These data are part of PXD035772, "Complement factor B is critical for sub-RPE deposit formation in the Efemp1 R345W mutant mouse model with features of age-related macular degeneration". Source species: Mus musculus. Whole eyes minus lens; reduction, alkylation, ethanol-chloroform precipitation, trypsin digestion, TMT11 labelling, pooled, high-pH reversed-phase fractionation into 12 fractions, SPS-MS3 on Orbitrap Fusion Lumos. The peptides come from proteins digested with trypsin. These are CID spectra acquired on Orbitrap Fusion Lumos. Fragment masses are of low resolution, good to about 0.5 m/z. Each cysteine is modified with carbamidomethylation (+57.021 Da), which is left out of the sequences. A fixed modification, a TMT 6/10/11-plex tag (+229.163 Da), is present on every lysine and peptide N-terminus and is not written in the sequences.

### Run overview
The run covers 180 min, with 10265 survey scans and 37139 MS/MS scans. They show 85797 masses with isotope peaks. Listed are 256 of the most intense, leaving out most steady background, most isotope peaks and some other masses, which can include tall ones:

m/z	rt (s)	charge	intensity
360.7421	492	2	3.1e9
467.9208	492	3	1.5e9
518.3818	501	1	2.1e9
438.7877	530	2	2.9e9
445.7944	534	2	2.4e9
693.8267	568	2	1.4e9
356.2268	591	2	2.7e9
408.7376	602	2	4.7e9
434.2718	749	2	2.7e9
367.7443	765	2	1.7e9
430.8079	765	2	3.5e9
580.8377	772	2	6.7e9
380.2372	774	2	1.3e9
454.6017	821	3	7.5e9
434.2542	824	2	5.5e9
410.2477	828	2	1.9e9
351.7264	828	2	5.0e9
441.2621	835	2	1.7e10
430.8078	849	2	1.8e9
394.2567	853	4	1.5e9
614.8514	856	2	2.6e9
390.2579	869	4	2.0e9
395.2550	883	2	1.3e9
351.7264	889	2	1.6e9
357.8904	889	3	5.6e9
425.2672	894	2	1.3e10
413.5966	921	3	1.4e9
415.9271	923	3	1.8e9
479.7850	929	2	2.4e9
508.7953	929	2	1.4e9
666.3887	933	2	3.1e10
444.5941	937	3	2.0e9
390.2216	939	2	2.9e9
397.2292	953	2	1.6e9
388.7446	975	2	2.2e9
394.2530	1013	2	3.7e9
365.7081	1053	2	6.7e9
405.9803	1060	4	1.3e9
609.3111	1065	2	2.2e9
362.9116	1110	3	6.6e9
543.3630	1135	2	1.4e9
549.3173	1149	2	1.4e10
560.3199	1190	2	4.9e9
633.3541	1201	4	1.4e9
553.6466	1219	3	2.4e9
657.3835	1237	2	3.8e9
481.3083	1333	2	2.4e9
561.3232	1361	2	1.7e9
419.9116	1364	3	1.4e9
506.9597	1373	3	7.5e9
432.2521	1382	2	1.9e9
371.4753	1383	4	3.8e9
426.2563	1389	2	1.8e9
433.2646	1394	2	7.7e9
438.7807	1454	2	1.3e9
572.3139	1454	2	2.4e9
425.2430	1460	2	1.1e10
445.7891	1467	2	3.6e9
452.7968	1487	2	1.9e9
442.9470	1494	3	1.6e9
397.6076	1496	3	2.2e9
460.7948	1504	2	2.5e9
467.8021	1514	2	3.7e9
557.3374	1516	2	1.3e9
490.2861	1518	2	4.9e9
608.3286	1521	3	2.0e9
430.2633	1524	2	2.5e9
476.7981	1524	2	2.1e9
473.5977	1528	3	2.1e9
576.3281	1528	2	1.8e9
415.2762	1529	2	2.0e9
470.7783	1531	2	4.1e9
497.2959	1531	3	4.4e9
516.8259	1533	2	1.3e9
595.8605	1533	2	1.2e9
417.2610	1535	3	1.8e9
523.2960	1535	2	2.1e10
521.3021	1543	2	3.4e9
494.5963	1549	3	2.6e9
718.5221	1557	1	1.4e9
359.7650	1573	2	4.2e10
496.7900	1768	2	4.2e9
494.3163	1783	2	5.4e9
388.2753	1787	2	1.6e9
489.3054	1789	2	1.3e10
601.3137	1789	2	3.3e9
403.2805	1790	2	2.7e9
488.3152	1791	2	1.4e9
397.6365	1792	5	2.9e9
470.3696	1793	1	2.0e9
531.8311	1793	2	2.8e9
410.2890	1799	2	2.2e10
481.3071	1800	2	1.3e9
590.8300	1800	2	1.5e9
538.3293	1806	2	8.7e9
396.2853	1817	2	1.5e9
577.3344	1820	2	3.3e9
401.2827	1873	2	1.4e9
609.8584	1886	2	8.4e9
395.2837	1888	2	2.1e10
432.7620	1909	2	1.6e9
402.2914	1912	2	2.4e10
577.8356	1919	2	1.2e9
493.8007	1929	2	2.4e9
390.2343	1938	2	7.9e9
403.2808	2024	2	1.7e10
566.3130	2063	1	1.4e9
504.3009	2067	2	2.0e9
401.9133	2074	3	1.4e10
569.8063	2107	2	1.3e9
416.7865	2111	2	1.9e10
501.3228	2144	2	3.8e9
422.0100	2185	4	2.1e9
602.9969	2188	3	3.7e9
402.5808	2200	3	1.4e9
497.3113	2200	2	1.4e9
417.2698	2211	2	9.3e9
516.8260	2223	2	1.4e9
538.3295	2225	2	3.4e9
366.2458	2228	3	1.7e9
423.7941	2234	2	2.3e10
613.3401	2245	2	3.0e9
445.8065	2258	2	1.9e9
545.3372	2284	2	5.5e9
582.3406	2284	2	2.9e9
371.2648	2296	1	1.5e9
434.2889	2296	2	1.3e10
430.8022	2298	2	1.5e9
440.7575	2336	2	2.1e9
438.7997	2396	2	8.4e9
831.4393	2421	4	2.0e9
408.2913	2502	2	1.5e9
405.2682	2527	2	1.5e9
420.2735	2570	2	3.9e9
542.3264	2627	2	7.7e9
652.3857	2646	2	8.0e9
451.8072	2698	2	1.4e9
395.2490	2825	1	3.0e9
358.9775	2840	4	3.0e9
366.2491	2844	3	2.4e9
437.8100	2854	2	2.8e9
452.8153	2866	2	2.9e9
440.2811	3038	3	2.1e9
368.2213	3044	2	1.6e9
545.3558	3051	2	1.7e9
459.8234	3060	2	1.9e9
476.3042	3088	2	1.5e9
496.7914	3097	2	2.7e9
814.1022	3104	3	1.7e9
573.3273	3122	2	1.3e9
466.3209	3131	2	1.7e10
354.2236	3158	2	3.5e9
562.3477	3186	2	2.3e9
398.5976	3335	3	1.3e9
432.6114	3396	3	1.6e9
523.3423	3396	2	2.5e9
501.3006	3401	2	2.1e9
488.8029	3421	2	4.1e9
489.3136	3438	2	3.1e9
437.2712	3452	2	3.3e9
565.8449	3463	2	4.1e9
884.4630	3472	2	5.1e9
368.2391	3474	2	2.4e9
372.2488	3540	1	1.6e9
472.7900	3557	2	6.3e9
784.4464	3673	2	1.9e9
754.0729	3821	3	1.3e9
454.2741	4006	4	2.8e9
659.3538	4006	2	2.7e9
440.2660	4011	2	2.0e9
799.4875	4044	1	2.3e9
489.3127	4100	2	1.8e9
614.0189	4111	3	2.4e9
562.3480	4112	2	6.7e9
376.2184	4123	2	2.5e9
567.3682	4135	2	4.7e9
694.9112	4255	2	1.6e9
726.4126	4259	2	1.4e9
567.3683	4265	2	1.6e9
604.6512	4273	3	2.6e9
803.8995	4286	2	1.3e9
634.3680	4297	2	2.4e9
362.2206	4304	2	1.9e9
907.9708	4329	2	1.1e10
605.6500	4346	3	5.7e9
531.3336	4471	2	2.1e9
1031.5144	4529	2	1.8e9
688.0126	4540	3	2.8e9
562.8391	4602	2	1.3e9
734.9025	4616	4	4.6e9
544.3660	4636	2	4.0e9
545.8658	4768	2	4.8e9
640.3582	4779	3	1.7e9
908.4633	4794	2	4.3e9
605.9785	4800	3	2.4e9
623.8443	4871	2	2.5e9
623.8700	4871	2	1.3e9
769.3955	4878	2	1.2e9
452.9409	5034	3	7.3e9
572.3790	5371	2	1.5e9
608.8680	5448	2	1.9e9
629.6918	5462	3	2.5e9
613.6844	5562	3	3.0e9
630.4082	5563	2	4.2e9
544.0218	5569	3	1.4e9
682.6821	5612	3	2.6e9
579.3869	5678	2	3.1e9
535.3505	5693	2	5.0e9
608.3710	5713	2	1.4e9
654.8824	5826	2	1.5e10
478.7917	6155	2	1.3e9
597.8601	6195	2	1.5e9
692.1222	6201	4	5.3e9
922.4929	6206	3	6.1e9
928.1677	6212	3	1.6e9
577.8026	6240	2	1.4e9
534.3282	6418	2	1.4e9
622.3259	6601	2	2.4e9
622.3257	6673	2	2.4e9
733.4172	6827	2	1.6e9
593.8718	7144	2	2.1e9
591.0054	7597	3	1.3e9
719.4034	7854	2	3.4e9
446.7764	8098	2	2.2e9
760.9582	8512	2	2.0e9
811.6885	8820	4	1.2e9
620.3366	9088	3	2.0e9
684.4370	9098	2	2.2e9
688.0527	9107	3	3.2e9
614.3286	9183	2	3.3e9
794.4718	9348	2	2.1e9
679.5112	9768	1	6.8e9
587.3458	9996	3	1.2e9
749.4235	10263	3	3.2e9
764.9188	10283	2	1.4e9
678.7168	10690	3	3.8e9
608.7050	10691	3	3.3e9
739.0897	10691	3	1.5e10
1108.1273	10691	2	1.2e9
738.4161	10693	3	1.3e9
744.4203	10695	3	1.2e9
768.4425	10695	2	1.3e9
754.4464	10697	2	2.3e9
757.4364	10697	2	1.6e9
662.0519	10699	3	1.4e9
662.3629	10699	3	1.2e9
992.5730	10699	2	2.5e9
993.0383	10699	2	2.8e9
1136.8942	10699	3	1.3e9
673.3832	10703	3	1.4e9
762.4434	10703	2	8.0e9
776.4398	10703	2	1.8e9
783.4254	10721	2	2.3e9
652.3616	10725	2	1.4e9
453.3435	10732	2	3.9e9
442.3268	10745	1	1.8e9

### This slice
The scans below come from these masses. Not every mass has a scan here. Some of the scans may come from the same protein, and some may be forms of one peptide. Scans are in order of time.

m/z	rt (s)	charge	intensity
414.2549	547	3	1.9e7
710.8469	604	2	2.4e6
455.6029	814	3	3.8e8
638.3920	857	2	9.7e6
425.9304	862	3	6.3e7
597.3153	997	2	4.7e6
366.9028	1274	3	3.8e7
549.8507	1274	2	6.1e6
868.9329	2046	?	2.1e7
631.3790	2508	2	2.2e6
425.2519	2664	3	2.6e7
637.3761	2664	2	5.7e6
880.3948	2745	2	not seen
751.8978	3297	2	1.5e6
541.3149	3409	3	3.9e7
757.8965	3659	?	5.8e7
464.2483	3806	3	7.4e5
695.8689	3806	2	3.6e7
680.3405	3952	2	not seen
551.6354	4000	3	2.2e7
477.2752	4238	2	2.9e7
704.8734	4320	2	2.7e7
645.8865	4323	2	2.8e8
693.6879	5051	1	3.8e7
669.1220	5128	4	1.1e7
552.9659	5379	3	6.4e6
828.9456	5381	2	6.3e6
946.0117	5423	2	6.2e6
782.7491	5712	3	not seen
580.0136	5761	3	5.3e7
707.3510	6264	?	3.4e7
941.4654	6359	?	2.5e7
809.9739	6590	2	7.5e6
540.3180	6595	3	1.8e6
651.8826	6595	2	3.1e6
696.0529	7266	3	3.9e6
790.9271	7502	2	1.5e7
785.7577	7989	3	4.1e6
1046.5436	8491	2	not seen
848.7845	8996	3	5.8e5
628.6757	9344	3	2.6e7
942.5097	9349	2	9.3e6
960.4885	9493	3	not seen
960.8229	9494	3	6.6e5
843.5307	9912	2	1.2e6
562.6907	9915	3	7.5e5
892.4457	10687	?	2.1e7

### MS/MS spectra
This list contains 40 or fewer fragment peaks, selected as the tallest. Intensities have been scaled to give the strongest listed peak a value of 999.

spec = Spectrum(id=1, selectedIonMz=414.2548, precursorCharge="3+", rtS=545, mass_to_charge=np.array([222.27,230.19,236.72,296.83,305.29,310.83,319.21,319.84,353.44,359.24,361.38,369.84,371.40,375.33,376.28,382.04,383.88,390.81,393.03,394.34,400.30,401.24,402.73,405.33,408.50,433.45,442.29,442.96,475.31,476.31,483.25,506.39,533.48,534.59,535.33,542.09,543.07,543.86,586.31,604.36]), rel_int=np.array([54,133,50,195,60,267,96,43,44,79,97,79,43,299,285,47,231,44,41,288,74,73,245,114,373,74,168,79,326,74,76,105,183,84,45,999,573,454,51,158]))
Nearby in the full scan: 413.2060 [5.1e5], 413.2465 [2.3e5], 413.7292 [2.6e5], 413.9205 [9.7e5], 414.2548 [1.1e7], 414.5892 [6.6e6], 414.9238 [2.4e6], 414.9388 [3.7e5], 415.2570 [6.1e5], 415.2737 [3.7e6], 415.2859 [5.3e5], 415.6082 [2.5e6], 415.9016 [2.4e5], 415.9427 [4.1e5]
Candidate: GRGHEVK
How sure: 98%
Next best: nothing close
Fragment ions: 475.31 (y2); 604.36 (y3); 371.40 (y4++); 383.88 (b5++); 433.45 (b6++); 359.24 (y1-NH3); 586.31 (y3-H2O); 483.25 (b3-NH3); 319.21 (b4++ or y6+++); 408.50 (parent-H2O+++); 476.31 (y2 13C)

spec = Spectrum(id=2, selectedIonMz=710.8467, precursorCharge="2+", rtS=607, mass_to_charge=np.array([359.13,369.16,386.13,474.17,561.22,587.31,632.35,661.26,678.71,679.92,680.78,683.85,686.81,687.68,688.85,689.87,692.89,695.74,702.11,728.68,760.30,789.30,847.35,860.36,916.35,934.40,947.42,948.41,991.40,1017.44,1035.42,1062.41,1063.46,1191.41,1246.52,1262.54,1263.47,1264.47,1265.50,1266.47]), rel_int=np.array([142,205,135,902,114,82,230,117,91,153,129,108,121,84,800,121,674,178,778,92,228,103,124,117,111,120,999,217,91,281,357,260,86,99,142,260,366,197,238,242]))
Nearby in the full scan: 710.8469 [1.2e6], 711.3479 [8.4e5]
Candidate: EDSAQSSTPNR
How sure: 99%
Next best: nothing close
Fragment ions: 386.13 (y3); 661.26 (y6); 789.30 (y7); 860.36 (y8); 947.42 (y9); 1062.41 (y10); 359.13 (b1); 474.17 (b2); 561.22 (b3); 632.35 (b4); 760.30 (b5); 847.35 (b6); 934.40 (b7); 1035.42 (b8); 1246.52 (b10); 369.16 (y3-NH3); 916.35 (b7-H2O); 1017.44 (b8-H2O); 702.11 (parent-H2O++); 948.41 (y9 13C); 1063.46 (y10 13C)

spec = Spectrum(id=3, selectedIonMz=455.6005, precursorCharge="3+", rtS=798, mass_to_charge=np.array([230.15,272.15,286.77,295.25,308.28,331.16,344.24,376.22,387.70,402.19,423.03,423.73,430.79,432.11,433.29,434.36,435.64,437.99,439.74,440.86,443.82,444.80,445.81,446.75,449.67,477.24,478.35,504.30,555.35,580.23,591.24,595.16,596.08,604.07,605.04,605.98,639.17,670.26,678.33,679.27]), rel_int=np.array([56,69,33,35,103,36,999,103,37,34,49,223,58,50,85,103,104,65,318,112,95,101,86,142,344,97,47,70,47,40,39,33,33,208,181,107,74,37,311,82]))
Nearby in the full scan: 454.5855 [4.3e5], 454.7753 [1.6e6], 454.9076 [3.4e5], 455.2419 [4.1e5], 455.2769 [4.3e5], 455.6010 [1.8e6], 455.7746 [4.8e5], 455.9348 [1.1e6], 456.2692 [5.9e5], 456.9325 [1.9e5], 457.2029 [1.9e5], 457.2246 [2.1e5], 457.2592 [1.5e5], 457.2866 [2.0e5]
Candidate: RSVDSNTK
How sure: 99%
Next best: nothing close
Fragment ions: 376.22 (y1); 477.24 (y2); 591.24 (y3); 678.33 (y4); 446.75 (y6++); 344.24 (b4++); 387.70 (b5++); 444.80 (b6++); 555.35 (b3-NH3); 435.64 (b6-H2O++); 449.67 (parent-H2O+++); 679.27 (y4 13C)

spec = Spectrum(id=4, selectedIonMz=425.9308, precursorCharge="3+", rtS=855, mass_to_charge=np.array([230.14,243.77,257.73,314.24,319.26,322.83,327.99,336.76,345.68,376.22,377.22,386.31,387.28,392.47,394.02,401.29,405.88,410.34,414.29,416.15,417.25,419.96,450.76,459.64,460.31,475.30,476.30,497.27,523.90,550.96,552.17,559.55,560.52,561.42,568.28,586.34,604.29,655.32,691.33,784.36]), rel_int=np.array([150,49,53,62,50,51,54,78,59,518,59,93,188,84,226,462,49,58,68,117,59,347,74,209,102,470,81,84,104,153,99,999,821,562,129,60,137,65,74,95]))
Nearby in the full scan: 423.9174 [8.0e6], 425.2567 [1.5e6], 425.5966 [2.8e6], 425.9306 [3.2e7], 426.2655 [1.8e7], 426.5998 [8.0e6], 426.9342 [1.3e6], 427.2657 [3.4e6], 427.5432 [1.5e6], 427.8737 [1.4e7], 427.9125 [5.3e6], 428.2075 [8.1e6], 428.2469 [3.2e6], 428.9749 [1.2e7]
Candidate: RQASEVK
How sure: 99%
Next best: nothing close
Fragment ions: 376.22 (y1); 475.30 (y2); 604.29 (y3); 691.33 (y4); 386.31 (b1); 257.73 (b2++); 336.76 (b4++); 401.29 (b5++); 450.76 (b6++); 586.34 (y3-H2O); 497.27 (b2-NH3); 568.28 (b3-NH3); 655.32 (b4-NH3); 392.47 (b5-H2O++); 419.96 (parent-H2O+++); 377.22 (y1 13C); 476.30 (y2 13C)

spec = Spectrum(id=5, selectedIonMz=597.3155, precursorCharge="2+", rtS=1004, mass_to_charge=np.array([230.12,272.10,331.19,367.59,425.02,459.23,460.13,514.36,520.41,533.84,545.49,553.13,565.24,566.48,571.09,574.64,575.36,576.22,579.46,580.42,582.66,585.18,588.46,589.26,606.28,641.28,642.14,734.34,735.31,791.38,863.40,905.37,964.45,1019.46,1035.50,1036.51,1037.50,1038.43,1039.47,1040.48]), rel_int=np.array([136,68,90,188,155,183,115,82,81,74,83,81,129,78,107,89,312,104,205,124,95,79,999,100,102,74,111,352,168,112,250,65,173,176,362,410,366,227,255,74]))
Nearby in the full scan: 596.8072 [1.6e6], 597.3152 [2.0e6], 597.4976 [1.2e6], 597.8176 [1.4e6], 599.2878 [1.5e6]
Candidate: TQFQGNNR
How sure: 99%
Next best: nothing close
Fragment ions: 735.31 (y6); 863.40 (y7); 331.19 (b1); 459.23 (b2); 606.28 (b3); 734.34 (b4); 791.38 (b5); 905.37 (b6); 1019.46 (b7); 272.10 (y2-NH3); 588.46 (parent-H2O++)

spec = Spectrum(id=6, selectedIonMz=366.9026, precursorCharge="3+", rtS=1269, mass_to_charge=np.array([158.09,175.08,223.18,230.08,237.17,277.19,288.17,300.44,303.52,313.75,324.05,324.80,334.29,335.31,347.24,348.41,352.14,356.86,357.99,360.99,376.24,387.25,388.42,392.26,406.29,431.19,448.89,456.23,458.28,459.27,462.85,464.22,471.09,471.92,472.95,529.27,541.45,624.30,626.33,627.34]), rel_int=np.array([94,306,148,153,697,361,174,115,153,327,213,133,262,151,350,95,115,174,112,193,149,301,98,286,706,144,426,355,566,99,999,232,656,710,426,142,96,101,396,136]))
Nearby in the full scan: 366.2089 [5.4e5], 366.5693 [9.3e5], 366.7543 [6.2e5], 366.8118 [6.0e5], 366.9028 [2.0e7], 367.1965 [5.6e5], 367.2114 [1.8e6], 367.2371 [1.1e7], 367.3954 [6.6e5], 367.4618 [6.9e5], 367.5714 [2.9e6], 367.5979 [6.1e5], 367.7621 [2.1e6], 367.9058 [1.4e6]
Candidate: SRPAAVLR
How sure: 99%
Next best: nothing close
Fragment ions: 175.08 (y1); 288.17 (y2); 387.25 (y3); 458.28 (y4); 230.08 (y4++); 529.27 (y5); 626.33 (y6); 313.75 (y6++); 237.17 (b2++); 356.86 (b5++); 406.29 (b6++); 462.85 (b7++); 158.09 (y1-NH3); 456.23 (b2-NH3); 360.99 (parent-H2O+++); 388.42 (y3 13C); 459.27 (y4 13C); 627.34 (y6 13C)

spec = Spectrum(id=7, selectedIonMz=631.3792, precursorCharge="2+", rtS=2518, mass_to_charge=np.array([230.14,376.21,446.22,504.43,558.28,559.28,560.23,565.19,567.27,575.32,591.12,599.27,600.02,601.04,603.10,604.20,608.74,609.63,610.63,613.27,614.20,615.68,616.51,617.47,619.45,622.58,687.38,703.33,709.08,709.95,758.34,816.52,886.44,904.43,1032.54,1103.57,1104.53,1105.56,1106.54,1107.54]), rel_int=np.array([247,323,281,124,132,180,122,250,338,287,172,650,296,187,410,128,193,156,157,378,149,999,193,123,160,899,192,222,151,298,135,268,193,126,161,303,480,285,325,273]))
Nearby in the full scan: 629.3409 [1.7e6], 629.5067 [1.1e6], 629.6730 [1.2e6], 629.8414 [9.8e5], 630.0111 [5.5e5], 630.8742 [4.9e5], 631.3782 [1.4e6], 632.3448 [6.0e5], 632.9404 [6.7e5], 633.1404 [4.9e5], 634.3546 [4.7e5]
Candidate: SELQAQK
How sure: 98%
Next best: nothing close
Fragment ions: 376.21 (y1); 504.43 (y2); 575.32 (y3); 703.33 (y4); 816.52 (y5); 446.22 (b2); 559.28 (b3); 687.38 (b4); 758.34 (b5); 886.44 (b6); 558.28 (y3-NH3); 622.58 (parent-H2O++)

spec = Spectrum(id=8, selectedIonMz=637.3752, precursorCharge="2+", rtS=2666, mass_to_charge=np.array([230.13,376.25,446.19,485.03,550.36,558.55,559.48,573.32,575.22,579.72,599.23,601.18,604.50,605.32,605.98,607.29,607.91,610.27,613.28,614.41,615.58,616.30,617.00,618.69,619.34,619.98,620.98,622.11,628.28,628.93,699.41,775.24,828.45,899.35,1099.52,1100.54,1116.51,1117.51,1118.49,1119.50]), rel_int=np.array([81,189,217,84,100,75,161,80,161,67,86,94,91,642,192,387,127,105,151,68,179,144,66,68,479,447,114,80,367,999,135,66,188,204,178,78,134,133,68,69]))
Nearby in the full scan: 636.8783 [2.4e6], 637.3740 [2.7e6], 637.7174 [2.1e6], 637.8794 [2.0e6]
Candidate: LRAEEASLR
How sure: 98%
Next best: nothing close
Fragment ions: 446.19 (y4); 575.22 (y5); 775.24 (y7); 699.41 (b4); 828.45 (b5); 899.35 (b6); 1099.52 (b8); 550.36 (b8++); 628.28 (parent-H2O++); 1100.54 (b8 13C)

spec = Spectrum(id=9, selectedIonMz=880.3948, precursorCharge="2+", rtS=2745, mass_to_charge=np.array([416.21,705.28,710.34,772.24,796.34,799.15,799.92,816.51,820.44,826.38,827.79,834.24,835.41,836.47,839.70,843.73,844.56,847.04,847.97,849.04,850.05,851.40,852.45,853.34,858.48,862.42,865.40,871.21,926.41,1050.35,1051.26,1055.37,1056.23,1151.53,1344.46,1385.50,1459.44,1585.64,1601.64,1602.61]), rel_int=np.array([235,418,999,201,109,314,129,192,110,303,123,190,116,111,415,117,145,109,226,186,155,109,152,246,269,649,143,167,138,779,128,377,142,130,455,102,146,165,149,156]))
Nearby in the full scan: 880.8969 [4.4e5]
Candidate: ADSSDETDTSFAER
How sure: 99%
Next best: nothing close
Fragment ions: 710.34 (y6); 926.41 (y8); 1055.37 (y9); 1344.46 (y12); 1459.44 (y13); 416.21 (b2); 705.28 (b5); 834.24 (b6); 1050.35 (b8); 1151.53 (b9); 1385.50 (b11); 1585.64 (b13); 871.21 (parent-H2O++); 835.41 (b6 13C); 1051.26 (b8 13C); 1056.23 (y9 13C)

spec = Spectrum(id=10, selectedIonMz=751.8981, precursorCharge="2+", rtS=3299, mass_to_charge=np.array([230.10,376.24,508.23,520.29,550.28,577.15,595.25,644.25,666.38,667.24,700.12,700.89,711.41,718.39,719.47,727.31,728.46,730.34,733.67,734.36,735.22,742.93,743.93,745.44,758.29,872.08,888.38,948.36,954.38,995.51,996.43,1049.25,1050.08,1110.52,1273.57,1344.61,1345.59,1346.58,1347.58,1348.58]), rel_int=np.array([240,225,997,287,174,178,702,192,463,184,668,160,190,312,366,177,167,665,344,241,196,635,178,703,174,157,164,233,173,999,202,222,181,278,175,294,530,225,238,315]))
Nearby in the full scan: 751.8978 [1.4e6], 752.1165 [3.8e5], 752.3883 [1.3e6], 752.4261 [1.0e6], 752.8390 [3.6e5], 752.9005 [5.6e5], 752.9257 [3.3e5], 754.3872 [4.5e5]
Candidate: YDSYPQGSK
How sure: 99%
Next best: nothing close
Fragment ions: 376.24 (y1); 520.29 (y3); 745.44 (y5); 995.51 (y7); 1110.52 (y8); 508.23 (b2); 595.25 (b3); 758.29 (b4); 727.31 (y5-H2O); 577.15 (b3-H2O); 742.93 (parent-H2O++); 996.43 (y7 13C)

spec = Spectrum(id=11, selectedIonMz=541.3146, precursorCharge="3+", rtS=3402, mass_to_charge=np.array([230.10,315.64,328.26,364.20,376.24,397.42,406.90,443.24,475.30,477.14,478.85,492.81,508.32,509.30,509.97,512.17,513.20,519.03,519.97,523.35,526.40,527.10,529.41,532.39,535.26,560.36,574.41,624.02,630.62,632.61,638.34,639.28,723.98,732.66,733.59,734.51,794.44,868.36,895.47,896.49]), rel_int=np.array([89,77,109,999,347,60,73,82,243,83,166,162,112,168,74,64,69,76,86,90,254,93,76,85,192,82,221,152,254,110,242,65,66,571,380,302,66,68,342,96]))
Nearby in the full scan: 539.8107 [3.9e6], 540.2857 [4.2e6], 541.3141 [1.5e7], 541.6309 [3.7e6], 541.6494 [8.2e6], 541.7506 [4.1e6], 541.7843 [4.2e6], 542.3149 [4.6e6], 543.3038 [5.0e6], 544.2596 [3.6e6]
Candidate: ERPDTGVYVK
How sure: 99%
Next best: nothing close
Fragment ions: 376.24 (y1); 475.30 (y2); 638.34 (y3); 794.44 (y5); 895.47 (y6); 632.61 (y9++); 364.20 (b4++); 443.24 (b6++); 492.81 (b7++); 574.41 (b8++); 624.02 (b9++); 868.36 (b6-NH3); 535.26 (parent-H2O+++); 639.28 (y3 13C); 896.49 (y6 13C)

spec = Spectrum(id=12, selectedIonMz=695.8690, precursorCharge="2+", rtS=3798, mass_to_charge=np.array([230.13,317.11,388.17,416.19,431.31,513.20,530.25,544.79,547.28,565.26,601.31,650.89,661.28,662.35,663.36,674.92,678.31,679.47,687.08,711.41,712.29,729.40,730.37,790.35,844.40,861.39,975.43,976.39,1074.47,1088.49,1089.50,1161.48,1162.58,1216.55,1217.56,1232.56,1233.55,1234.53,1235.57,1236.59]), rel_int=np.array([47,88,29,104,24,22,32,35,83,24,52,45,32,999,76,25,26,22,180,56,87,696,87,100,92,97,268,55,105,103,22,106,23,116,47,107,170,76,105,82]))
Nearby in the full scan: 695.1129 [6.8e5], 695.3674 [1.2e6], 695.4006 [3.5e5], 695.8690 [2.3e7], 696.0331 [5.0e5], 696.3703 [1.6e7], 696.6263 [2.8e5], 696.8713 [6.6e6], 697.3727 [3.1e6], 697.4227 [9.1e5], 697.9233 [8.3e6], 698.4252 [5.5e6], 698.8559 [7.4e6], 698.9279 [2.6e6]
Candidate: SVMDQANLQR
How sure: 99%
Next best: nothing close
Fragment ions: 530.25 (y4); 601.31 (y5); 729.40 (y6); 844.40 (y7); 1074.47 (y9); 317.11 (b1); 547.28 (b3); 662.35 (b4); 790.35 (b5); 861.39 (b6); 1088.49 (b8); 1216.55 (b9); 513.20 (y4-NH3); 711.41 (y6-H2O); 712.29 (y6-NH3); 388.17 (a2); 416.19 (y3 or b2); 975.43 (y8 or b7); 687.08 (parent-H2O++); 663.36 (b4 13C); 730.37 (y6 13C); 1089.50 (b8 13C); 1217.56 (b9 13C)

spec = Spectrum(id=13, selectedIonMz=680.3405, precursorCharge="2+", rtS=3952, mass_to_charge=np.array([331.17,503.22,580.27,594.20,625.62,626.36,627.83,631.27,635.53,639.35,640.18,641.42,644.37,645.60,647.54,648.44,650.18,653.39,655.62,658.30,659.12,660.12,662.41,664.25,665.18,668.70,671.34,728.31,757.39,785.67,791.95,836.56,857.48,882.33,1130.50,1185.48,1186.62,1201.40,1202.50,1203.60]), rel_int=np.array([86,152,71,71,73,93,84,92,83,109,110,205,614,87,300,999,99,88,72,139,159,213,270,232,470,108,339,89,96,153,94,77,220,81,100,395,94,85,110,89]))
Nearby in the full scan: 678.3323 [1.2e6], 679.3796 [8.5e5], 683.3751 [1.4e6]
Candidate: TFYSENVDR
How sure: 99%
Next best: nothing close
Fragment ions: 503.22 (y4); 882.33 (y7); 331.17 (b1); 641.42 (b3); 728.31 (b4); 857.48 (b5); 1185.48 (b8); 671.34 (parent-H2O++); 1186.62 (b8 13C)

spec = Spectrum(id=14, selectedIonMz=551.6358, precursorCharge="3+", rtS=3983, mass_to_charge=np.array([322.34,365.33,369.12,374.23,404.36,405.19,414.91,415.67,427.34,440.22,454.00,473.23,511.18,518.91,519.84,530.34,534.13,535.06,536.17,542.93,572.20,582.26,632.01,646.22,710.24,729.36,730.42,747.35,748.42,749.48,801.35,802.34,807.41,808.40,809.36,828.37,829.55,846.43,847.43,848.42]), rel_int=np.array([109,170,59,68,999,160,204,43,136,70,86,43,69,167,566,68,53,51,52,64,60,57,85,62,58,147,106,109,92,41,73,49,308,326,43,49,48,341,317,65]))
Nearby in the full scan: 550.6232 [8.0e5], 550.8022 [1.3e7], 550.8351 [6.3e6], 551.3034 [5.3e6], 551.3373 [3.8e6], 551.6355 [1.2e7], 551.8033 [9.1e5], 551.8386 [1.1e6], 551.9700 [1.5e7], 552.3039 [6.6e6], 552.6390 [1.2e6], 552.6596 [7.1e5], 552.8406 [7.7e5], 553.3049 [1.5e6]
Candidate: SDTLTVPGAAAAGHR
How sure: 99%
Next best: nothing close
Fragment ions: 369.12 (y3); 440.22 (y4); 511.18 (y5); 582.26 (y6); 710.24 (y8); 807.41 (y9); 404.36 (y9++); 454.00 (y10++); 646.22 (b4); 747.35 (b5); 846.43 (b6); 729.36 (b5-H2O); 828.37 (b6-H2O)

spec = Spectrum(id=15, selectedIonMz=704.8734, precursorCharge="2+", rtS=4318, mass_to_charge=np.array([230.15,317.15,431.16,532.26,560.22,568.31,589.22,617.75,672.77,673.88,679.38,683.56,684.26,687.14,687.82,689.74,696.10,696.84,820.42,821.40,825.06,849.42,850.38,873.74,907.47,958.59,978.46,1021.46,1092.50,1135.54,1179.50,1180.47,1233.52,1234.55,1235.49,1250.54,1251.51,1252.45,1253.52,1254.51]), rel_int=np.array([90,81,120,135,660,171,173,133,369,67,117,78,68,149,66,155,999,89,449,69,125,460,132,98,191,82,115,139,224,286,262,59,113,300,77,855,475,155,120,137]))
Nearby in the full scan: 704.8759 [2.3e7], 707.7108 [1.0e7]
Candidate: SNEFLSNNVR
How sure: 99%
Next best: nothing close
Fragment ions: 589.22 (y5); 849.42 (y7); 978.46 (y8); 1092.50 (y9); 317.15 (b1); 431.16 (b2); 560.22 (b3); 820.42 (b5); 907.47 (b6); 1021.46 (b7); 1135.54 (b8); 1234.55 (b9); 684.26 (y6-H2O); 532.26 (a3); 679.38 (a4); 696.10 (parent-H2O++); 696.84 (parent-NH3++); 821.40 (b5 13C); 850.38 (y7 13C); 1235.49 (b9 13C)

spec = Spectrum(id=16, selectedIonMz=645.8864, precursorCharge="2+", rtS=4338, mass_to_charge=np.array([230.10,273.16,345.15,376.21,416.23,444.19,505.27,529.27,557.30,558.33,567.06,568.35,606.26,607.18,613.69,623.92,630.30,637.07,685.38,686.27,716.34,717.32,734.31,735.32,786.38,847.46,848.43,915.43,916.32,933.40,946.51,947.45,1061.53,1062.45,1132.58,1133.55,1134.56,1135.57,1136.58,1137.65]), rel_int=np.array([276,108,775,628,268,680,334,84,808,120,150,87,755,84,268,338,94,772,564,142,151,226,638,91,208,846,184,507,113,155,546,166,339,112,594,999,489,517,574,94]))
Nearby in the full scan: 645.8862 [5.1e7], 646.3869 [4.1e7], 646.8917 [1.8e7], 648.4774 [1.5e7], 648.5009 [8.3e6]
Candidate: DVLQTEK
How sure: 99%
Next best: nothing close
Fragment ions: 376.21 (y1); 505.27 (y2); 606.26 (y3); 734.31 (y4); 847.46 (y5); 946.51 (y6); 345.15 (b1); 444.19 (b2); 557.30 (b3); 685.38 (b4); 786.38 (b5); 915.43 (b6); 716.34 (y4-H2O); 717.32 (y4-NH3); 416.23 (a2); 529.27 (a3); 637.07 (parent-H2O++); 558.33 (b3 13C); 607.18 (y3 13C); 686.27 (b4 13C); 735.32 (y4 13C); 848.43 (y5 13C); 916.32 (b6 13C); 947.45 (y6 13C)

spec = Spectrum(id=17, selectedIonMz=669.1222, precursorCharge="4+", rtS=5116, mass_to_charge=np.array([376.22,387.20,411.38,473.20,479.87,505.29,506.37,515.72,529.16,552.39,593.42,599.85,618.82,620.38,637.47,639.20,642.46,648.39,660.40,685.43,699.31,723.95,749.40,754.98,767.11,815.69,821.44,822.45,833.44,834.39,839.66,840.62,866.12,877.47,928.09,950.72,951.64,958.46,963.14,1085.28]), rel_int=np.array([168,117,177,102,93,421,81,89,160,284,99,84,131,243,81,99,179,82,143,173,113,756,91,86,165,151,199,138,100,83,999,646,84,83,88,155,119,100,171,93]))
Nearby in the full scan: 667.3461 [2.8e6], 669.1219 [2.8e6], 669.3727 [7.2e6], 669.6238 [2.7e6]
Candidate: KGEGISPLREEAAGAEDEK
How sure: 99%
Next best: nothing close
Fragment ions: 376.22 (y1); 505.29 (y2); 620.38 (y3); 749.40 (y4); 877.47 (y6); 639.20 (y10++); 866.12 (y14++); 387.20 (b3++); 515.72 (b6++); 699.31 (b9++); 599.85 (b13+++); 618.82 (b14+++); 963.14 (b15++); 1085.28 (b17++); 723.95 (b17+++); 506.37 (y2 13C)

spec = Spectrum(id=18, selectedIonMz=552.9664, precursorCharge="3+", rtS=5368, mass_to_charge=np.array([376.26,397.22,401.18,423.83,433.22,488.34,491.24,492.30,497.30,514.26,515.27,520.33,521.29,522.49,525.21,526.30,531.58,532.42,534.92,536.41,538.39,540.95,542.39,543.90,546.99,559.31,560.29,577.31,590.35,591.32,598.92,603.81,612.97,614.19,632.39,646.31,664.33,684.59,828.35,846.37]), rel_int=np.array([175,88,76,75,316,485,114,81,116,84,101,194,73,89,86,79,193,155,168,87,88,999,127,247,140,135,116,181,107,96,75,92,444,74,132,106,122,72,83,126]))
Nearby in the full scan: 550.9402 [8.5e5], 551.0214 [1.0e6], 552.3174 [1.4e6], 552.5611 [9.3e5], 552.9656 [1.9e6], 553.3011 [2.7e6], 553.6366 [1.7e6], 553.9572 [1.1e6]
Candidate: SLEEGTFSGSGK
How sure: 99%
Next best: nothing close
Fragment ions: 376.26 (y1); 433.22 (y2); 520.33 (y3); 577.31 (y4); 664.33 (y5); 559.31 (b3); 846.37 (b6); 423.83 (b6++); 497.30 (b7++); 540.95 (b8++); 612.97 (b10++); 646.31 (y5-H2O); 828.35 (b6-H2O); 488.34 (b7-H2O++); 603.81 (b10-H2O++); 632.39 (b11-H2O++); 546.99 (parent-H2O+++); 521.29 (y3 13C)

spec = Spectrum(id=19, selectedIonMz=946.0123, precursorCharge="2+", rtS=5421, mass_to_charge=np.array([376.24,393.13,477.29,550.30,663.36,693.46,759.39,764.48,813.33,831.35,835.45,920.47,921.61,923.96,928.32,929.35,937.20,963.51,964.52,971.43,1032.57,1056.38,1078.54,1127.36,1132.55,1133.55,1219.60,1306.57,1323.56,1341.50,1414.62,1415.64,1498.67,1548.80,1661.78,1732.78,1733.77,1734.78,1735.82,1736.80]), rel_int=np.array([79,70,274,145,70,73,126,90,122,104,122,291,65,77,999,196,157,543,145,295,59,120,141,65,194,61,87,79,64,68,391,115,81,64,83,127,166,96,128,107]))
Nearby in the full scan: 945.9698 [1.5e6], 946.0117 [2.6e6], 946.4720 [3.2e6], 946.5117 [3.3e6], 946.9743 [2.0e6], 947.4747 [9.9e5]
Candidate: LNQSSPDNLTDTK
How sure: 99%
Next best: nothing close
Fragment ions: 376.24 (y1); 477.29 (y2); 693.46 (y4); 920.47 (y6); 1132.55 (y8); 1219.60 (y9); 1306.57 (y10); 1548.80 (y12); 759.39 (b5); 971.43 (b7); 1414.62 (b11); 1498.67 (b12-NH3); 937.20 (parent-H2O++); 921.61 (y6 13C); 1133.55 (y8 13C); 1415.64 (b11 13C)

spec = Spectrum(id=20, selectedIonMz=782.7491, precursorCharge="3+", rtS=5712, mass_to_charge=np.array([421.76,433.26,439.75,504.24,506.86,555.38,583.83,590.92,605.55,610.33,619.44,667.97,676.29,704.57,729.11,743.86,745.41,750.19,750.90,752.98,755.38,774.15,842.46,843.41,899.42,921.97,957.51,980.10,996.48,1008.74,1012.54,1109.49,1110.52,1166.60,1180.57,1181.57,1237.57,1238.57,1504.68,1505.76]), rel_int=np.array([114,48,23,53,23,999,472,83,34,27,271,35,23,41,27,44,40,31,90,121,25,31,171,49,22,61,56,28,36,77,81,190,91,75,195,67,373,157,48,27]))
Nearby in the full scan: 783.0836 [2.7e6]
Candidate: FPAPLSGLPGGVGQW[Trp->Kynurenin]ATSSGAR
How sure: 30%
Next best: anything else, 70%
Fragment ions: 1180.57 (y12); 590.92 (y12++); 1237.57 (y13); 619.44 (y13++); 667.97 (y14++); 1504.68 (y16); 752.98 (y16++); 755.38 (b5); 842.46 (b6); 421.76 (b6++); 899.42 (b7); 1012.54 (b8); 1109.49 (b9); 555.38 (b9++); 1166.60 (b10); 583.83 (b10++); 610.33 (y13-H2O++); 743.86 (y16-H2O++); 745.41 (b14-H2O++); 843.41 (b6 13C); 1110.52 (b9 13C); 1181.57 (y12 13C); 1238.57 (y13 13C); 1505.76 (y16 13C)

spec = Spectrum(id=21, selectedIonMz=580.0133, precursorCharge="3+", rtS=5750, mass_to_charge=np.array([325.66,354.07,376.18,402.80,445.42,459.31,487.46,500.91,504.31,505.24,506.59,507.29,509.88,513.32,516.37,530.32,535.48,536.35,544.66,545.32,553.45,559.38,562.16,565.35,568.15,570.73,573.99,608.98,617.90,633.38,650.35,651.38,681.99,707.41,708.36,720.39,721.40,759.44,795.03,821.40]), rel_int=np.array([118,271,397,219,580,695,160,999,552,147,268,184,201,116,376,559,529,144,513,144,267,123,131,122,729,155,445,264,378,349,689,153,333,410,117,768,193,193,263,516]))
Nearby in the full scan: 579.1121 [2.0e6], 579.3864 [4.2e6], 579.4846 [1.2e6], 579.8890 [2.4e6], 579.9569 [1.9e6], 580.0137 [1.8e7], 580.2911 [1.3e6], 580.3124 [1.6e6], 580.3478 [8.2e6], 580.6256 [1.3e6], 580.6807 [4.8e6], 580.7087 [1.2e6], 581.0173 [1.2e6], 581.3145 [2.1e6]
Candidate: ILGHGPLTSEQK
How sure: 99%
Next best: nothing close
Fragment ions: 376.18 (y1); 504.31 (y2); 633.38 (y3); 720.39 (y4); 821.40 (y5); 516.37 (y7++); 544.66 (y8++); 513.32 (b3); 650.35 (b4); 325.66 (b4++); 707.41 (b5); 402.80 (b6++); 459.31 (b7++); 509.88 (b8++); 553.45 (b9++); 617.90 (b10++); 681.99 (b11++); 507.29 (y7-H2O++); 608.98 (b10-H2O++); 573.99 (parent-H2O+++); 505.24 (y2 13C); 651.38 (b4 13C); 708.36 (b5 13C); 721.40 (y4 13C)

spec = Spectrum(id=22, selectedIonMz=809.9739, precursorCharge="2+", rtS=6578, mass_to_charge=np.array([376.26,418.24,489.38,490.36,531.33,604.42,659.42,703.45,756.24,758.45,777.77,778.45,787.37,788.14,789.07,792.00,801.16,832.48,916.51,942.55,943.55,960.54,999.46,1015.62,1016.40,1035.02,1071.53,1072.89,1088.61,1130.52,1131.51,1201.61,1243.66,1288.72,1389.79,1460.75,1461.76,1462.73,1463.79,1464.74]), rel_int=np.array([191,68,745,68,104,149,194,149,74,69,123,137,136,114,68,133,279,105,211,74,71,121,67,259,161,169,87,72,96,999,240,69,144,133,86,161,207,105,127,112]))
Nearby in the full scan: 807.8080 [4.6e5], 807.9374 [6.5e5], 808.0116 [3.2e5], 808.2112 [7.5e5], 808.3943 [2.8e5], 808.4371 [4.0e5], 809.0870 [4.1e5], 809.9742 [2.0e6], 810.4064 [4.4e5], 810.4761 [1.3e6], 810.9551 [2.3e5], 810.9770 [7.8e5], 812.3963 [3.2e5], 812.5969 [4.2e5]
Candidate: TSLQQEVDIK
How sure: 99%
Next best: nothing close
Fragment ions: 376.26 (y1); 489.38 (y2); 604.42 (y3); 703.45 (y4); 832.48 (y5); 960.54 (y6); 1088.61 (y7); 1201.61 (y8); 1288.72 (y9); 418.24 (b2); 531.33 (b3); 659.42 (b4); 787.37 (b5); 916.51 (b6); 1015.62 (b7); 1130.52 (b8); 1243.66 (b9); 942.55 (y6-H2O); 1071.53 (y7-NH3); 801.16 (parent-H2O++); 490.36 (y2 13C); 1131.51 (b8 13C)

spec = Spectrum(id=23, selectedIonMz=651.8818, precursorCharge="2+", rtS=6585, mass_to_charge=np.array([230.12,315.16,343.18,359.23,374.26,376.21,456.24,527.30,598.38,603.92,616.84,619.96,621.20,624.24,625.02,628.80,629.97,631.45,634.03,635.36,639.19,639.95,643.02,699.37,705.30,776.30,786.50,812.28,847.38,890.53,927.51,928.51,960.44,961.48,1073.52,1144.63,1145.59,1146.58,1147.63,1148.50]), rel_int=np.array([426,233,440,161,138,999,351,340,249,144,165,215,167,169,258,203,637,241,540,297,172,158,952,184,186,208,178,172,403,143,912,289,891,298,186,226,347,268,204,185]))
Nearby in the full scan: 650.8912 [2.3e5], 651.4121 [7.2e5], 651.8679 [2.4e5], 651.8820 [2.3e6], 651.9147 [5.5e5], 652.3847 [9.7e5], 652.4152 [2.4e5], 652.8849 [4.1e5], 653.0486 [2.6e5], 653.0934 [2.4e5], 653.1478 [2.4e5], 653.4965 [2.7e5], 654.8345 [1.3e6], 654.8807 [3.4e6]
Candidate: ILAATIDNSR
How sure: 99%
Next best: nothing close
Fragment ions: 376.21 (y3); 705.30 (y6); 776.30 (y7); 847.38 (y8); 960.44 (y9); 343.18 (b1); 456.24 (b2); 527.30 (b3); 598.38 (b4); 699.37 (b5); 927.51 (b7); 315.16 (a1); 643.02 (parent-H2O++); 928.51 (b7 13C); 961.48 (y9 13C)

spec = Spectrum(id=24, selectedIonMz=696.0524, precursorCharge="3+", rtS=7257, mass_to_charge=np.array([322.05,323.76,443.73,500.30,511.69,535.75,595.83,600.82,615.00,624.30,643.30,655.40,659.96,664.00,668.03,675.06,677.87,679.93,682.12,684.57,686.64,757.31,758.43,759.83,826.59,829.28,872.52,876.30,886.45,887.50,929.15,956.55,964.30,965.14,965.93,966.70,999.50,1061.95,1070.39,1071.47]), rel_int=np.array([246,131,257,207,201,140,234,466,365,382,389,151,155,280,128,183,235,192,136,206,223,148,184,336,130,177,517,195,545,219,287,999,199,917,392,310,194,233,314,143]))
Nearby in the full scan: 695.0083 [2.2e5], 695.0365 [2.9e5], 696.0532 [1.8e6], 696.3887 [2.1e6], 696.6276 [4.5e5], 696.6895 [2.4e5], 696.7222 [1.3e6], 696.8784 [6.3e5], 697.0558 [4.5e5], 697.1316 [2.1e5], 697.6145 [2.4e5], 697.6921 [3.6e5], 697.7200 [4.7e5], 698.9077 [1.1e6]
Candidate: LSGAQAELALQEESVRR
How sure: 99%
Next best: nothing close
Fragment ions: 323.76 (y5++); 600.82 (y10++); 872.52 (y16++); 886.45 (b7); 999.50 (b8); 1070.39 (b9); 956.55 (b16++); 758.43 (y6-NH3); 757.31 (b6 or y6-H2O); 829.28 (y15++ or b14++); 887.50 (b7 13C); 1071.47 (b9 13C)

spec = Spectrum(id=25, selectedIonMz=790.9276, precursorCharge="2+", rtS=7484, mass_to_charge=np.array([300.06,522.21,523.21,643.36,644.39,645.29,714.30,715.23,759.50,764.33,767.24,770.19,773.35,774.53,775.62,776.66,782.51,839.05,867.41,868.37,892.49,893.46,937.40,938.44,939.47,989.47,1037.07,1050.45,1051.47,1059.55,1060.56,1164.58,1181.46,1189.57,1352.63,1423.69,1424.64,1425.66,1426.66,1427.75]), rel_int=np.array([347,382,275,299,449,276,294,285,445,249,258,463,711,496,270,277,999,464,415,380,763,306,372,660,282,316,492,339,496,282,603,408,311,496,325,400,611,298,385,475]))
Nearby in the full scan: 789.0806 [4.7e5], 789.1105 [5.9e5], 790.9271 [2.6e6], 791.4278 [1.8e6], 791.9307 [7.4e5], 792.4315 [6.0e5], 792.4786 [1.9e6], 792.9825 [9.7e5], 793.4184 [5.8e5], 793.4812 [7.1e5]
Candidate: YEASQELLGSVR
How sure: 90%
Next best: nothing close
Fragment ions: 644.39 (y6); 773.35 (y7); 1059.55 (y10); 522.21 (b2); 937.40 (b6); 1050.45 (b7)

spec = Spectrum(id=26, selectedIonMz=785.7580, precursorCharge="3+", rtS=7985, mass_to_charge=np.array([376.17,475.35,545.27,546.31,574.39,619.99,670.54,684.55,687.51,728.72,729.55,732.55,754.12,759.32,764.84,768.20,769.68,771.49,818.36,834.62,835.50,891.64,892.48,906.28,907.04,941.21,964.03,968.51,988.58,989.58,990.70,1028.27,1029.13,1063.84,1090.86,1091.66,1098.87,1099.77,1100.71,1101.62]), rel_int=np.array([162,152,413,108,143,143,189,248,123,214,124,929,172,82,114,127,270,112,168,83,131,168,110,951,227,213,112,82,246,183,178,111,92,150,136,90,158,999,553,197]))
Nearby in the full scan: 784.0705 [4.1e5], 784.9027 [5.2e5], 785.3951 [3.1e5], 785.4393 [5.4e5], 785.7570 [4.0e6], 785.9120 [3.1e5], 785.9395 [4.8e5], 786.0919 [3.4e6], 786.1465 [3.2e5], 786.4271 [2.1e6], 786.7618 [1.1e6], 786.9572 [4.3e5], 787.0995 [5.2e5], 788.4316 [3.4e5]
Candidate: AEDSGEYTREPGFIVVK
How sure: 99%
Next best: nothing close
Fragment ions: 376.17 (y1); 475.35 (y2); 574.39 (y3); 687.51 (y4); 834.62 (y5); 988.58 (y7); 769.68 (y11++); 906.28 (y14++); 1028.27 (y16++); 545.27 (b3); 818.36 (b6); 619.99 (b9++); 684.55 (b10++); 732.55 (b11++); 941.21 (b15++); 891.64 (y6 or b14++); 546.31 (b3 13C); 989.58 (y7 13C)

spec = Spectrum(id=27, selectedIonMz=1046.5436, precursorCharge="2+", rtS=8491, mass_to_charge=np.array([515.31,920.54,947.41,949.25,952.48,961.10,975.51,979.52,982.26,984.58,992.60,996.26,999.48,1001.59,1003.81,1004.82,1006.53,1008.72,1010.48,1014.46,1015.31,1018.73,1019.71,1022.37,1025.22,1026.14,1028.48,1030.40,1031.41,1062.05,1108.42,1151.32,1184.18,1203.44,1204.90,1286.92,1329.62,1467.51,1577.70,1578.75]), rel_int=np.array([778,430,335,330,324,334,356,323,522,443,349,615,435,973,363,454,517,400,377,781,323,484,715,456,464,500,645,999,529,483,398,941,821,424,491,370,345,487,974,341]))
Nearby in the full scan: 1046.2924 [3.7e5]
Candidate: VADTFSEEYTGSSLK
How sure: 45%
Next best: anything else, 55%
Fragment ions: 984.58 (y7); 1329.62 (y10); 1577.70 (y12); 515.31 (b3); 979.52 (b7); 1108.42 (b8); 1578.75 (y12 13C)

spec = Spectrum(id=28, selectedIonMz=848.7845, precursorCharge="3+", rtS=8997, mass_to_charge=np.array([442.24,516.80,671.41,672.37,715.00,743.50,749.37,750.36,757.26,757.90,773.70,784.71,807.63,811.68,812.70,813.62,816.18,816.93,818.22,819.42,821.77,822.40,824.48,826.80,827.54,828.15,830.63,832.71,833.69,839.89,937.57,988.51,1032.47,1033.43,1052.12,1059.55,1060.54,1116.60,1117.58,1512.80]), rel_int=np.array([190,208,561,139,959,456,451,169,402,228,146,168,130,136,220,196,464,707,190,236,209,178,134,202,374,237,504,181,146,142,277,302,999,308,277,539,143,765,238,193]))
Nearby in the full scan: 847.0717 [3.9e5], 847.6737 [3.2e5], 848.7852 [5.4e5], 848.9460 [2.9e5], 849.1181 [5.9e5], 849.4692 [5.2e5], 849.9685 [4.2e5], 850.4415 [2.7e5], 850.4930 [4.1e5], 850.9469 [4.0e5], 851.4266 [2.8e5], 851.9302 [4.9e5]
Candidate: GITGLP[Oxidation]GFAGP[Oxidation]P[Oxidation]GLP[Oxidation]GLP[Oxidation]GHP[Oxidation]GPR
How sure: 35%
Next best: anything else, 65%
Fragment ions: 442.24 (y4); 749.37 (y7); 1032.47 (y10); 516.80 (y10++); 715.00 (y14++); 743.50 (y15++); 937.57 (y19++); 671.41 (b5); 988.51 (b8); 1059.55 (b9); 1116.60 (b10); 1512.80 (b14); 757.26 (b14++); 1052.12 (b20++); 824.48 (b7-NH3); 672.37 (b5 13C); 750.36 (y7 13C); 1033.43 (y10 13C); 1060.54 (b9 13C); 1117.58 (b10 13C)

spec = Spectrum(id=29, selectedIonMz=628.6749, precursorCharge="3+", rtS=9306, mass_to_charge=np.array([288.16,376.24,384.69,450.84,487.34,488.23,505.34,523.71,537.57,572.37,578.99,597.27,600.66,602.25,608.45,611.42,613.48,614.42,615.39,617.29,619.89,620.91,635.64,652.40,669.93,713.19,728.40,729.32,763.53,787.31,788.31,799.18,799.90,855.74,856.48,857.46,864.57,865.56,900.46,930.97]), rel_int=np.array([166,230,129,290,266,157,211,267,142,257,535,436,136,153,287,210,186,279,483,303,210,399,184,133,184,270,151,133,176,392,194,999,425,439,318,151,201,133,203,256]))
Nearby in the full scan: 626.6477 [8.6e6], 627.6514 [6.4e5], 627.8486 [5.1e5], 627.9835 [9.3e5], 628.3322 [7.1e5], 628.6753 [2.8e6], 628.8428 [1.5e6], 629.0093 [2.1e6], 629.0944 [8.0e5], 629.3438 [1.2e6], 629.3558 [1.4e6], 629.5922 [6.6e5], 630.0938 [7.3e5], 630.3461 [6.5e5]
Candidate: GDAEGQLQQLQQALR
How sure: 99%
Next best: nothing close
Fragment ions: 288.16 (y2); 487.34 (y4); 615.39 (y5); 728.40 (y6); 856.48 (y7); 613.48 (y10++); 799.90 (y14++); 602.25 (b4); 787.31 (b6); 900.46 (b7); 450.84 (b7++); 578.99 (b9++); 635.64 (b10++); 763.53 (b12++); 855.74 (b14++); 597.27 (y5-H2O); 788.31 (b6 13C); 857.46 (y7 13C)

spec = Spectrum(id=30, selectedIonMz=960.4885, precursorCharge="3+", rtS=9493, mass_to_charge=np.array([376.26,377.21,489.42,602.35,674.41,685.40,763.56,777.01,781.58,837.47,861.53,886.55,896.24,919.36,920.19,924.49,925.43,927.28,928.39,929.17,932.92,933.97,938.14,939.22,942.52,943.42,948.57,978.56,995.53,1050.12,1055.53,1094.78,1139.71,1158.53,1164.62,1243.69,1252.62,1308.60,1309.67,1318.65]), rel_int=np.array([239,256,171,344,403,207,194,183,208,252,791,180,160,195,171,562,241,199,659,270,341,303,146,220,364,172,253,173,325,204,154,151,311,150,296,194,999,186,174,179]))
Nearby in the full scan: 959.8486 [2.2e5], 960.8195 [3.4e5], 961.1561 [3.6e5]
Candidate: FPGAPNGGGSSCGPAGGGGLASYGQLK
How sure: 90%
Next best: nothing close
Fragment ions: 376.26 (y1); 489.42 (y2); 674.41 (y4); 837.47 (y5); 924.49 (y6); 995.53 (y7); 781.58 (y15++); 861.53 (y16++); 948.57 (y18++); 1139.71 (y23++); 377.21 (b1); 602.35 (b4); 1158.53 (b11); 1318.65 (b12); 886.55 (b19++); 763.56 (b15-H2O++); 978.56 (b21++ or y7-NH3); 1243.69 (b26-H2O++ or y26-NH3++); 925.43 (y6 13C)

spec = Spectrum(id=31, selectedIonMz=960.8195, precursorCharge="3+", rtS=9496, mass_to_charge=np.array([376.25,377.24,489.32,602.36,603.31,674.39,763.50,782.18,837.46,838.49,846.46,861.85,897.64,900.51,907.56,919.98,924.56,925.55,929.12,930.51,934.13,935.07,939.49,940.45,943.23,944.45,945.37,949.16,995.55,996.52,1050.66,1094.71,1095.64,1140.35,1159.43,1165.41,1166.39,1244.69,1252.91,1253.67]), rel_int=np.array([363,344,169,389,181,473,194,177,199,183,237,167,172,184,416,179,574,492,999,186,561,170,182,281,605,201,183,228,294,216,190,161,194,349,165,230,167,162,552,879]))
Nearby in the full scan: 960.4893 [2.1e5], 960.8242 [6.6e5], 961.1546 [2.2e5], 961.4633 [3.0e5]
Candidate: FPGAPNGGGSSCGPAGGGGLASYGQLK via the M+1 peak
How sure: 35%
Next best: FPGAPN[Deamidated]GGGSSCGPAGGGGLASYGQLK, 35%; anything else, 30%
Deamidation and a 13C precursor both add about 1 Da.
Fragment ions, taking the likeliest candidate: 376.25 (y1); 489.32 (y2); 674.39 (y4); 837.46 (y5); 924.56 (y6); 995.55 (y7); 861.85 (y16++); 602.36 (b4); 943.23 (b20++); 1252.91 (b26++); 939.49 (y18-H2O++); 763.50 (b15-H2O++); 934.13 (b20-H2O++); 1094.71 (b23-H2O++); 603.31 (b4 13C); 996.52 (y7 13C)

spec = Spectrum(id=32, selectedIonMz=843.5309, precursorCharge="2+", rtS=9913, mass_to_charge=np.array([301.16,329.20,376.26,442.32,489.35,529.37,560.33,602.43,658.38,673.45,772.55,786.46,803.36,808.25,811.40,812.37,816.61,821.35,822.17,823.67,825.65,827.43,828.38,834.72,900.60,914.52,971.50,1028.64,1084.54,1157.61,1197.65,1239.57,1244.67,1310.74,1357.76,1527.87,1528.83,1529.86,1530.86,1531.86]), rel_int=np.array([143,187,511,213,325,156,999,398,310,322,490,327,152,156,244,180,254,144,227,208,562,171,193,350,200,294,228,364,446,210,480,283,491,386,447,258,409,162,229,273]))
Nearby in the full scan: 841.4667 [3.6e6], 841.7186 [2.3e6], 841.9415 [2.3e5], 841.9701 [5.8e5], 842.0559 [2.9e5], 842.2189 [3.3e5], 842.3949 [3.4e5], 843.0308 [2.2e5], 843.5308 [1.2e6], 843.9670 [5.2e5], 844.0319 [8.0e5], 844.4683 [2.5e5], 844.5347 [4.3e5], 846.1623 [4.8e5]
Candidate: VLSEQQGLLLK
How sure: 99%
Next best: nothing close
Fragment ions: 376.26 (y1); 489.35 (y2); 602.43 (y3); 772.55 (y5); 900.60 (y6); 1028.64 (y7); 1157.61 (y8); 1244.67 (y9); 1357.76 (y10); 329.20 (b1); 442.32 (b2); 529.37 (b3); 658.38 (b4); 786.46 (b5); 914.52 (b6); 971.50 (b7); 1084.54 (b8); 1197.65 (b9); 1310.74 (b10); 301.16 (a1); 834.72 (parent-H2O++)

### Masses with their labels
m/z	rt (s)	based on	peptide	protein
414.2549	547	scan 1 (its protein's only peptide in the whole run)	GRGHEVK	Sdr39u1 (rests on one peptide)
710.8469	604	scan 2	EDSAQSSTPNR	Camsap2
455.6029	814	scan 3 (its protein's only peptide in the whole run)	RSVDSNTK	Nktr (rests on one peptide)
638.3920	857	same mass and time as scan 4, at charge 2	RQASEVK	Crocc
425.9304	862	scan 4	RQASEVK	Crocc
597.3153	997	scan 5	TQFQGNNR	Obp1a
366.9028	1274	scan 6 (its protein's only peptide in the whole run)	SRPAAVLR	Cadm4 (rests on one peptide)
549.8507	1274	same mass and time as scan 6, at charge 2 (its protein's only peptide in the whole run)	SRPAAVLR	Cadm4 (rests on one peptide)
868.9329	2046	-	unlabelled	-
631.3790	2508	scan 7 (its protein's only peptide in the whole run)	SELQAQK	Cep290 (rests on one peptide)
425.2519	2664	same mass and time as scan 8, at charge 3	LRAEEASLR	Crocc
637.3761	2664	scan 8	LRAEEASLR	Crocc
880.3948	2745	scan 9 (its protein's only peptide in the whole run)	ADSSDETDTSFAER	Epb41l1 (rests on one peptide)
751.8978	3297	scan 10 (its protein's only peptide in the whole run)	YDSYPQGSK	von Willebrand factor A domain-containing protein 5A (Q8BGF0) (rests on one peptide)
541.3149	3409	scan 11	ERPDTGVYVK	Kif3b
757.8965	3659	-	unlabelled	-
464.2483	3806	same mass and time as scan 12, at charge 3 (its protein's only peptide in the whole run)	SVMDQANLQR	Hspa4l (rests on one peptide)
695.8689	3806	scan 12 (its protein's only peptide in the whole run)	SVMDQANLQR	Hspa4l (rests on one peptide)
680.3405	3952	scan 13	TFYSENVDR	Obp1a
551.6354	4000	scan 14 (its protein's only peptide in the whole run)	SDTLTVPGAAAAGHR	Cngb1 (rests on one peptide)
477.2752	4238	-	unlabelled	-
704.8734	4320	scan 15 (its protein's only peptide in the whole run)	SNEFLSNNVR	Muc5ac (rests on one peptide)
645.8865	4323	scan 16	DVLQTEK	Crocc
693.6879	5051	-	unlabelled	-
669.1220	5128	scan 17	KGEGISPLREEAAGAEDEK	Camsap2
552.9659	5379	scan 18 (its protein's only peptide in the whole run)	SLEEGTFSGSGK	Lrrc38 (rests on one peptide)
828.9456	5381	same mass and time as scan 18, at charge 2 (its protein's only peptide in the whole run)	SLEEGTFSGSGK	Lrrc38 (rests on one peptide)
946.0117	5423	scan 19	LNQSSPDNLTDTK	Camsap2
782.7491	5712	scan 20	FPAPLSGLPGGVGQW[Trp->Kynurenin]ATSSGAR (only a guess)	Abcb10, if the peptide is right
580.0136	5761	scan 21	ILGHGPLTSEQK	Obp1a
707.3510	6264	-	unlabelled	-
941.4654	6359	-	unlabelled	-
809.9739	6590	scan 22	TSLQQEVDIK	Kif3b
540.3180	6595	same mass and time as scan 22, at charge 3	TSLQQEVDIK	Kif3b
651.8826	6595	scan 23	ILAATIDNSR	Krt15 (or a close relative)
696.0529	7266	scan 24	LSGAQAELALQEESVRR	Crocc
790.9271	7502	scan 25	YEASQELLGSVR	Crocc
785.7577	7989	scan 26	AEDSGEYTREPGFIVVK	Oxr1
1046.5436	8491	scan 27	VADTFSEEYTGSSLK (only a guess)	Dnajb12, if the peptide is right
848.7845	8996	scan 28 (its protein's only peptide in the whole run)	GITGLP[Oxidation]GFAGP[Oxidation]P[Oxidation]GLP[Oxidation]GLP[Oxidation]GHP[Oxidation]GPR (only a guess)	Col4a3, if the peptide is right (rests on one peptide)
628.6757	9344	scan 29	GDAEGQLQQLQQALR	Crocc
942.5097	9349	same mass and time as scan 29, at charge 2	GDAEGQLQQLQQALR	Crocc
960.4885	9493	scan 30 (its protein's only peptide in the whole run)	FPGAPNGGGSSCGPAGGGGLASYGQLK	Zfp36l2 (rests on one peptide)
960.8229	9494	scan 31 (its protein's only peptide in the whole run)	FPGAPNGGGSSCGPAGGGGLASYGQLK via the M+1 peak (only a guess)	Zfp36l2, if the peptide is right (rests on one peptide)
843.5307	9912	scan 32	VLSEQQGLLLK	Mvp
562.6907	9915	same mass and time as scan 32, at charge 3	VLSEQQGLLLK	Mvp
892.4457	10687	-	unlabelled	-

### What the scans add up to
- Scans 2, 17 and 19: 3 peptides of Calmodulin-regulated spectrin-associated protein 2 (Camsap2, Q8C1B1). These scans cover residues 422-432, 569-581 and 779-797 of its 1461 residues.
- Scans 4, 8, 16, 24, 25 and 29: 6 peptides of Rootletin (Crocc, Q8CJ40). These scans cover residues 310-316, 543-554, 698-704, 728-736, 1567-1583 and 1799-1813 of its 2009 residues.
- Scans 5, 13 and 21: 3 peptides of Odorant-binding protein 1a (Obp1a, Q9D3H2). These scans cover residues 87-94, 106-114 and 124-135 of its 163 residues.
- Scans 11 and 22: 2 peptides of Kinesin-like protein KIF3B (Kif3b, Q61771). These scans cover residues 168-177 and 528-537 of its 747 residues.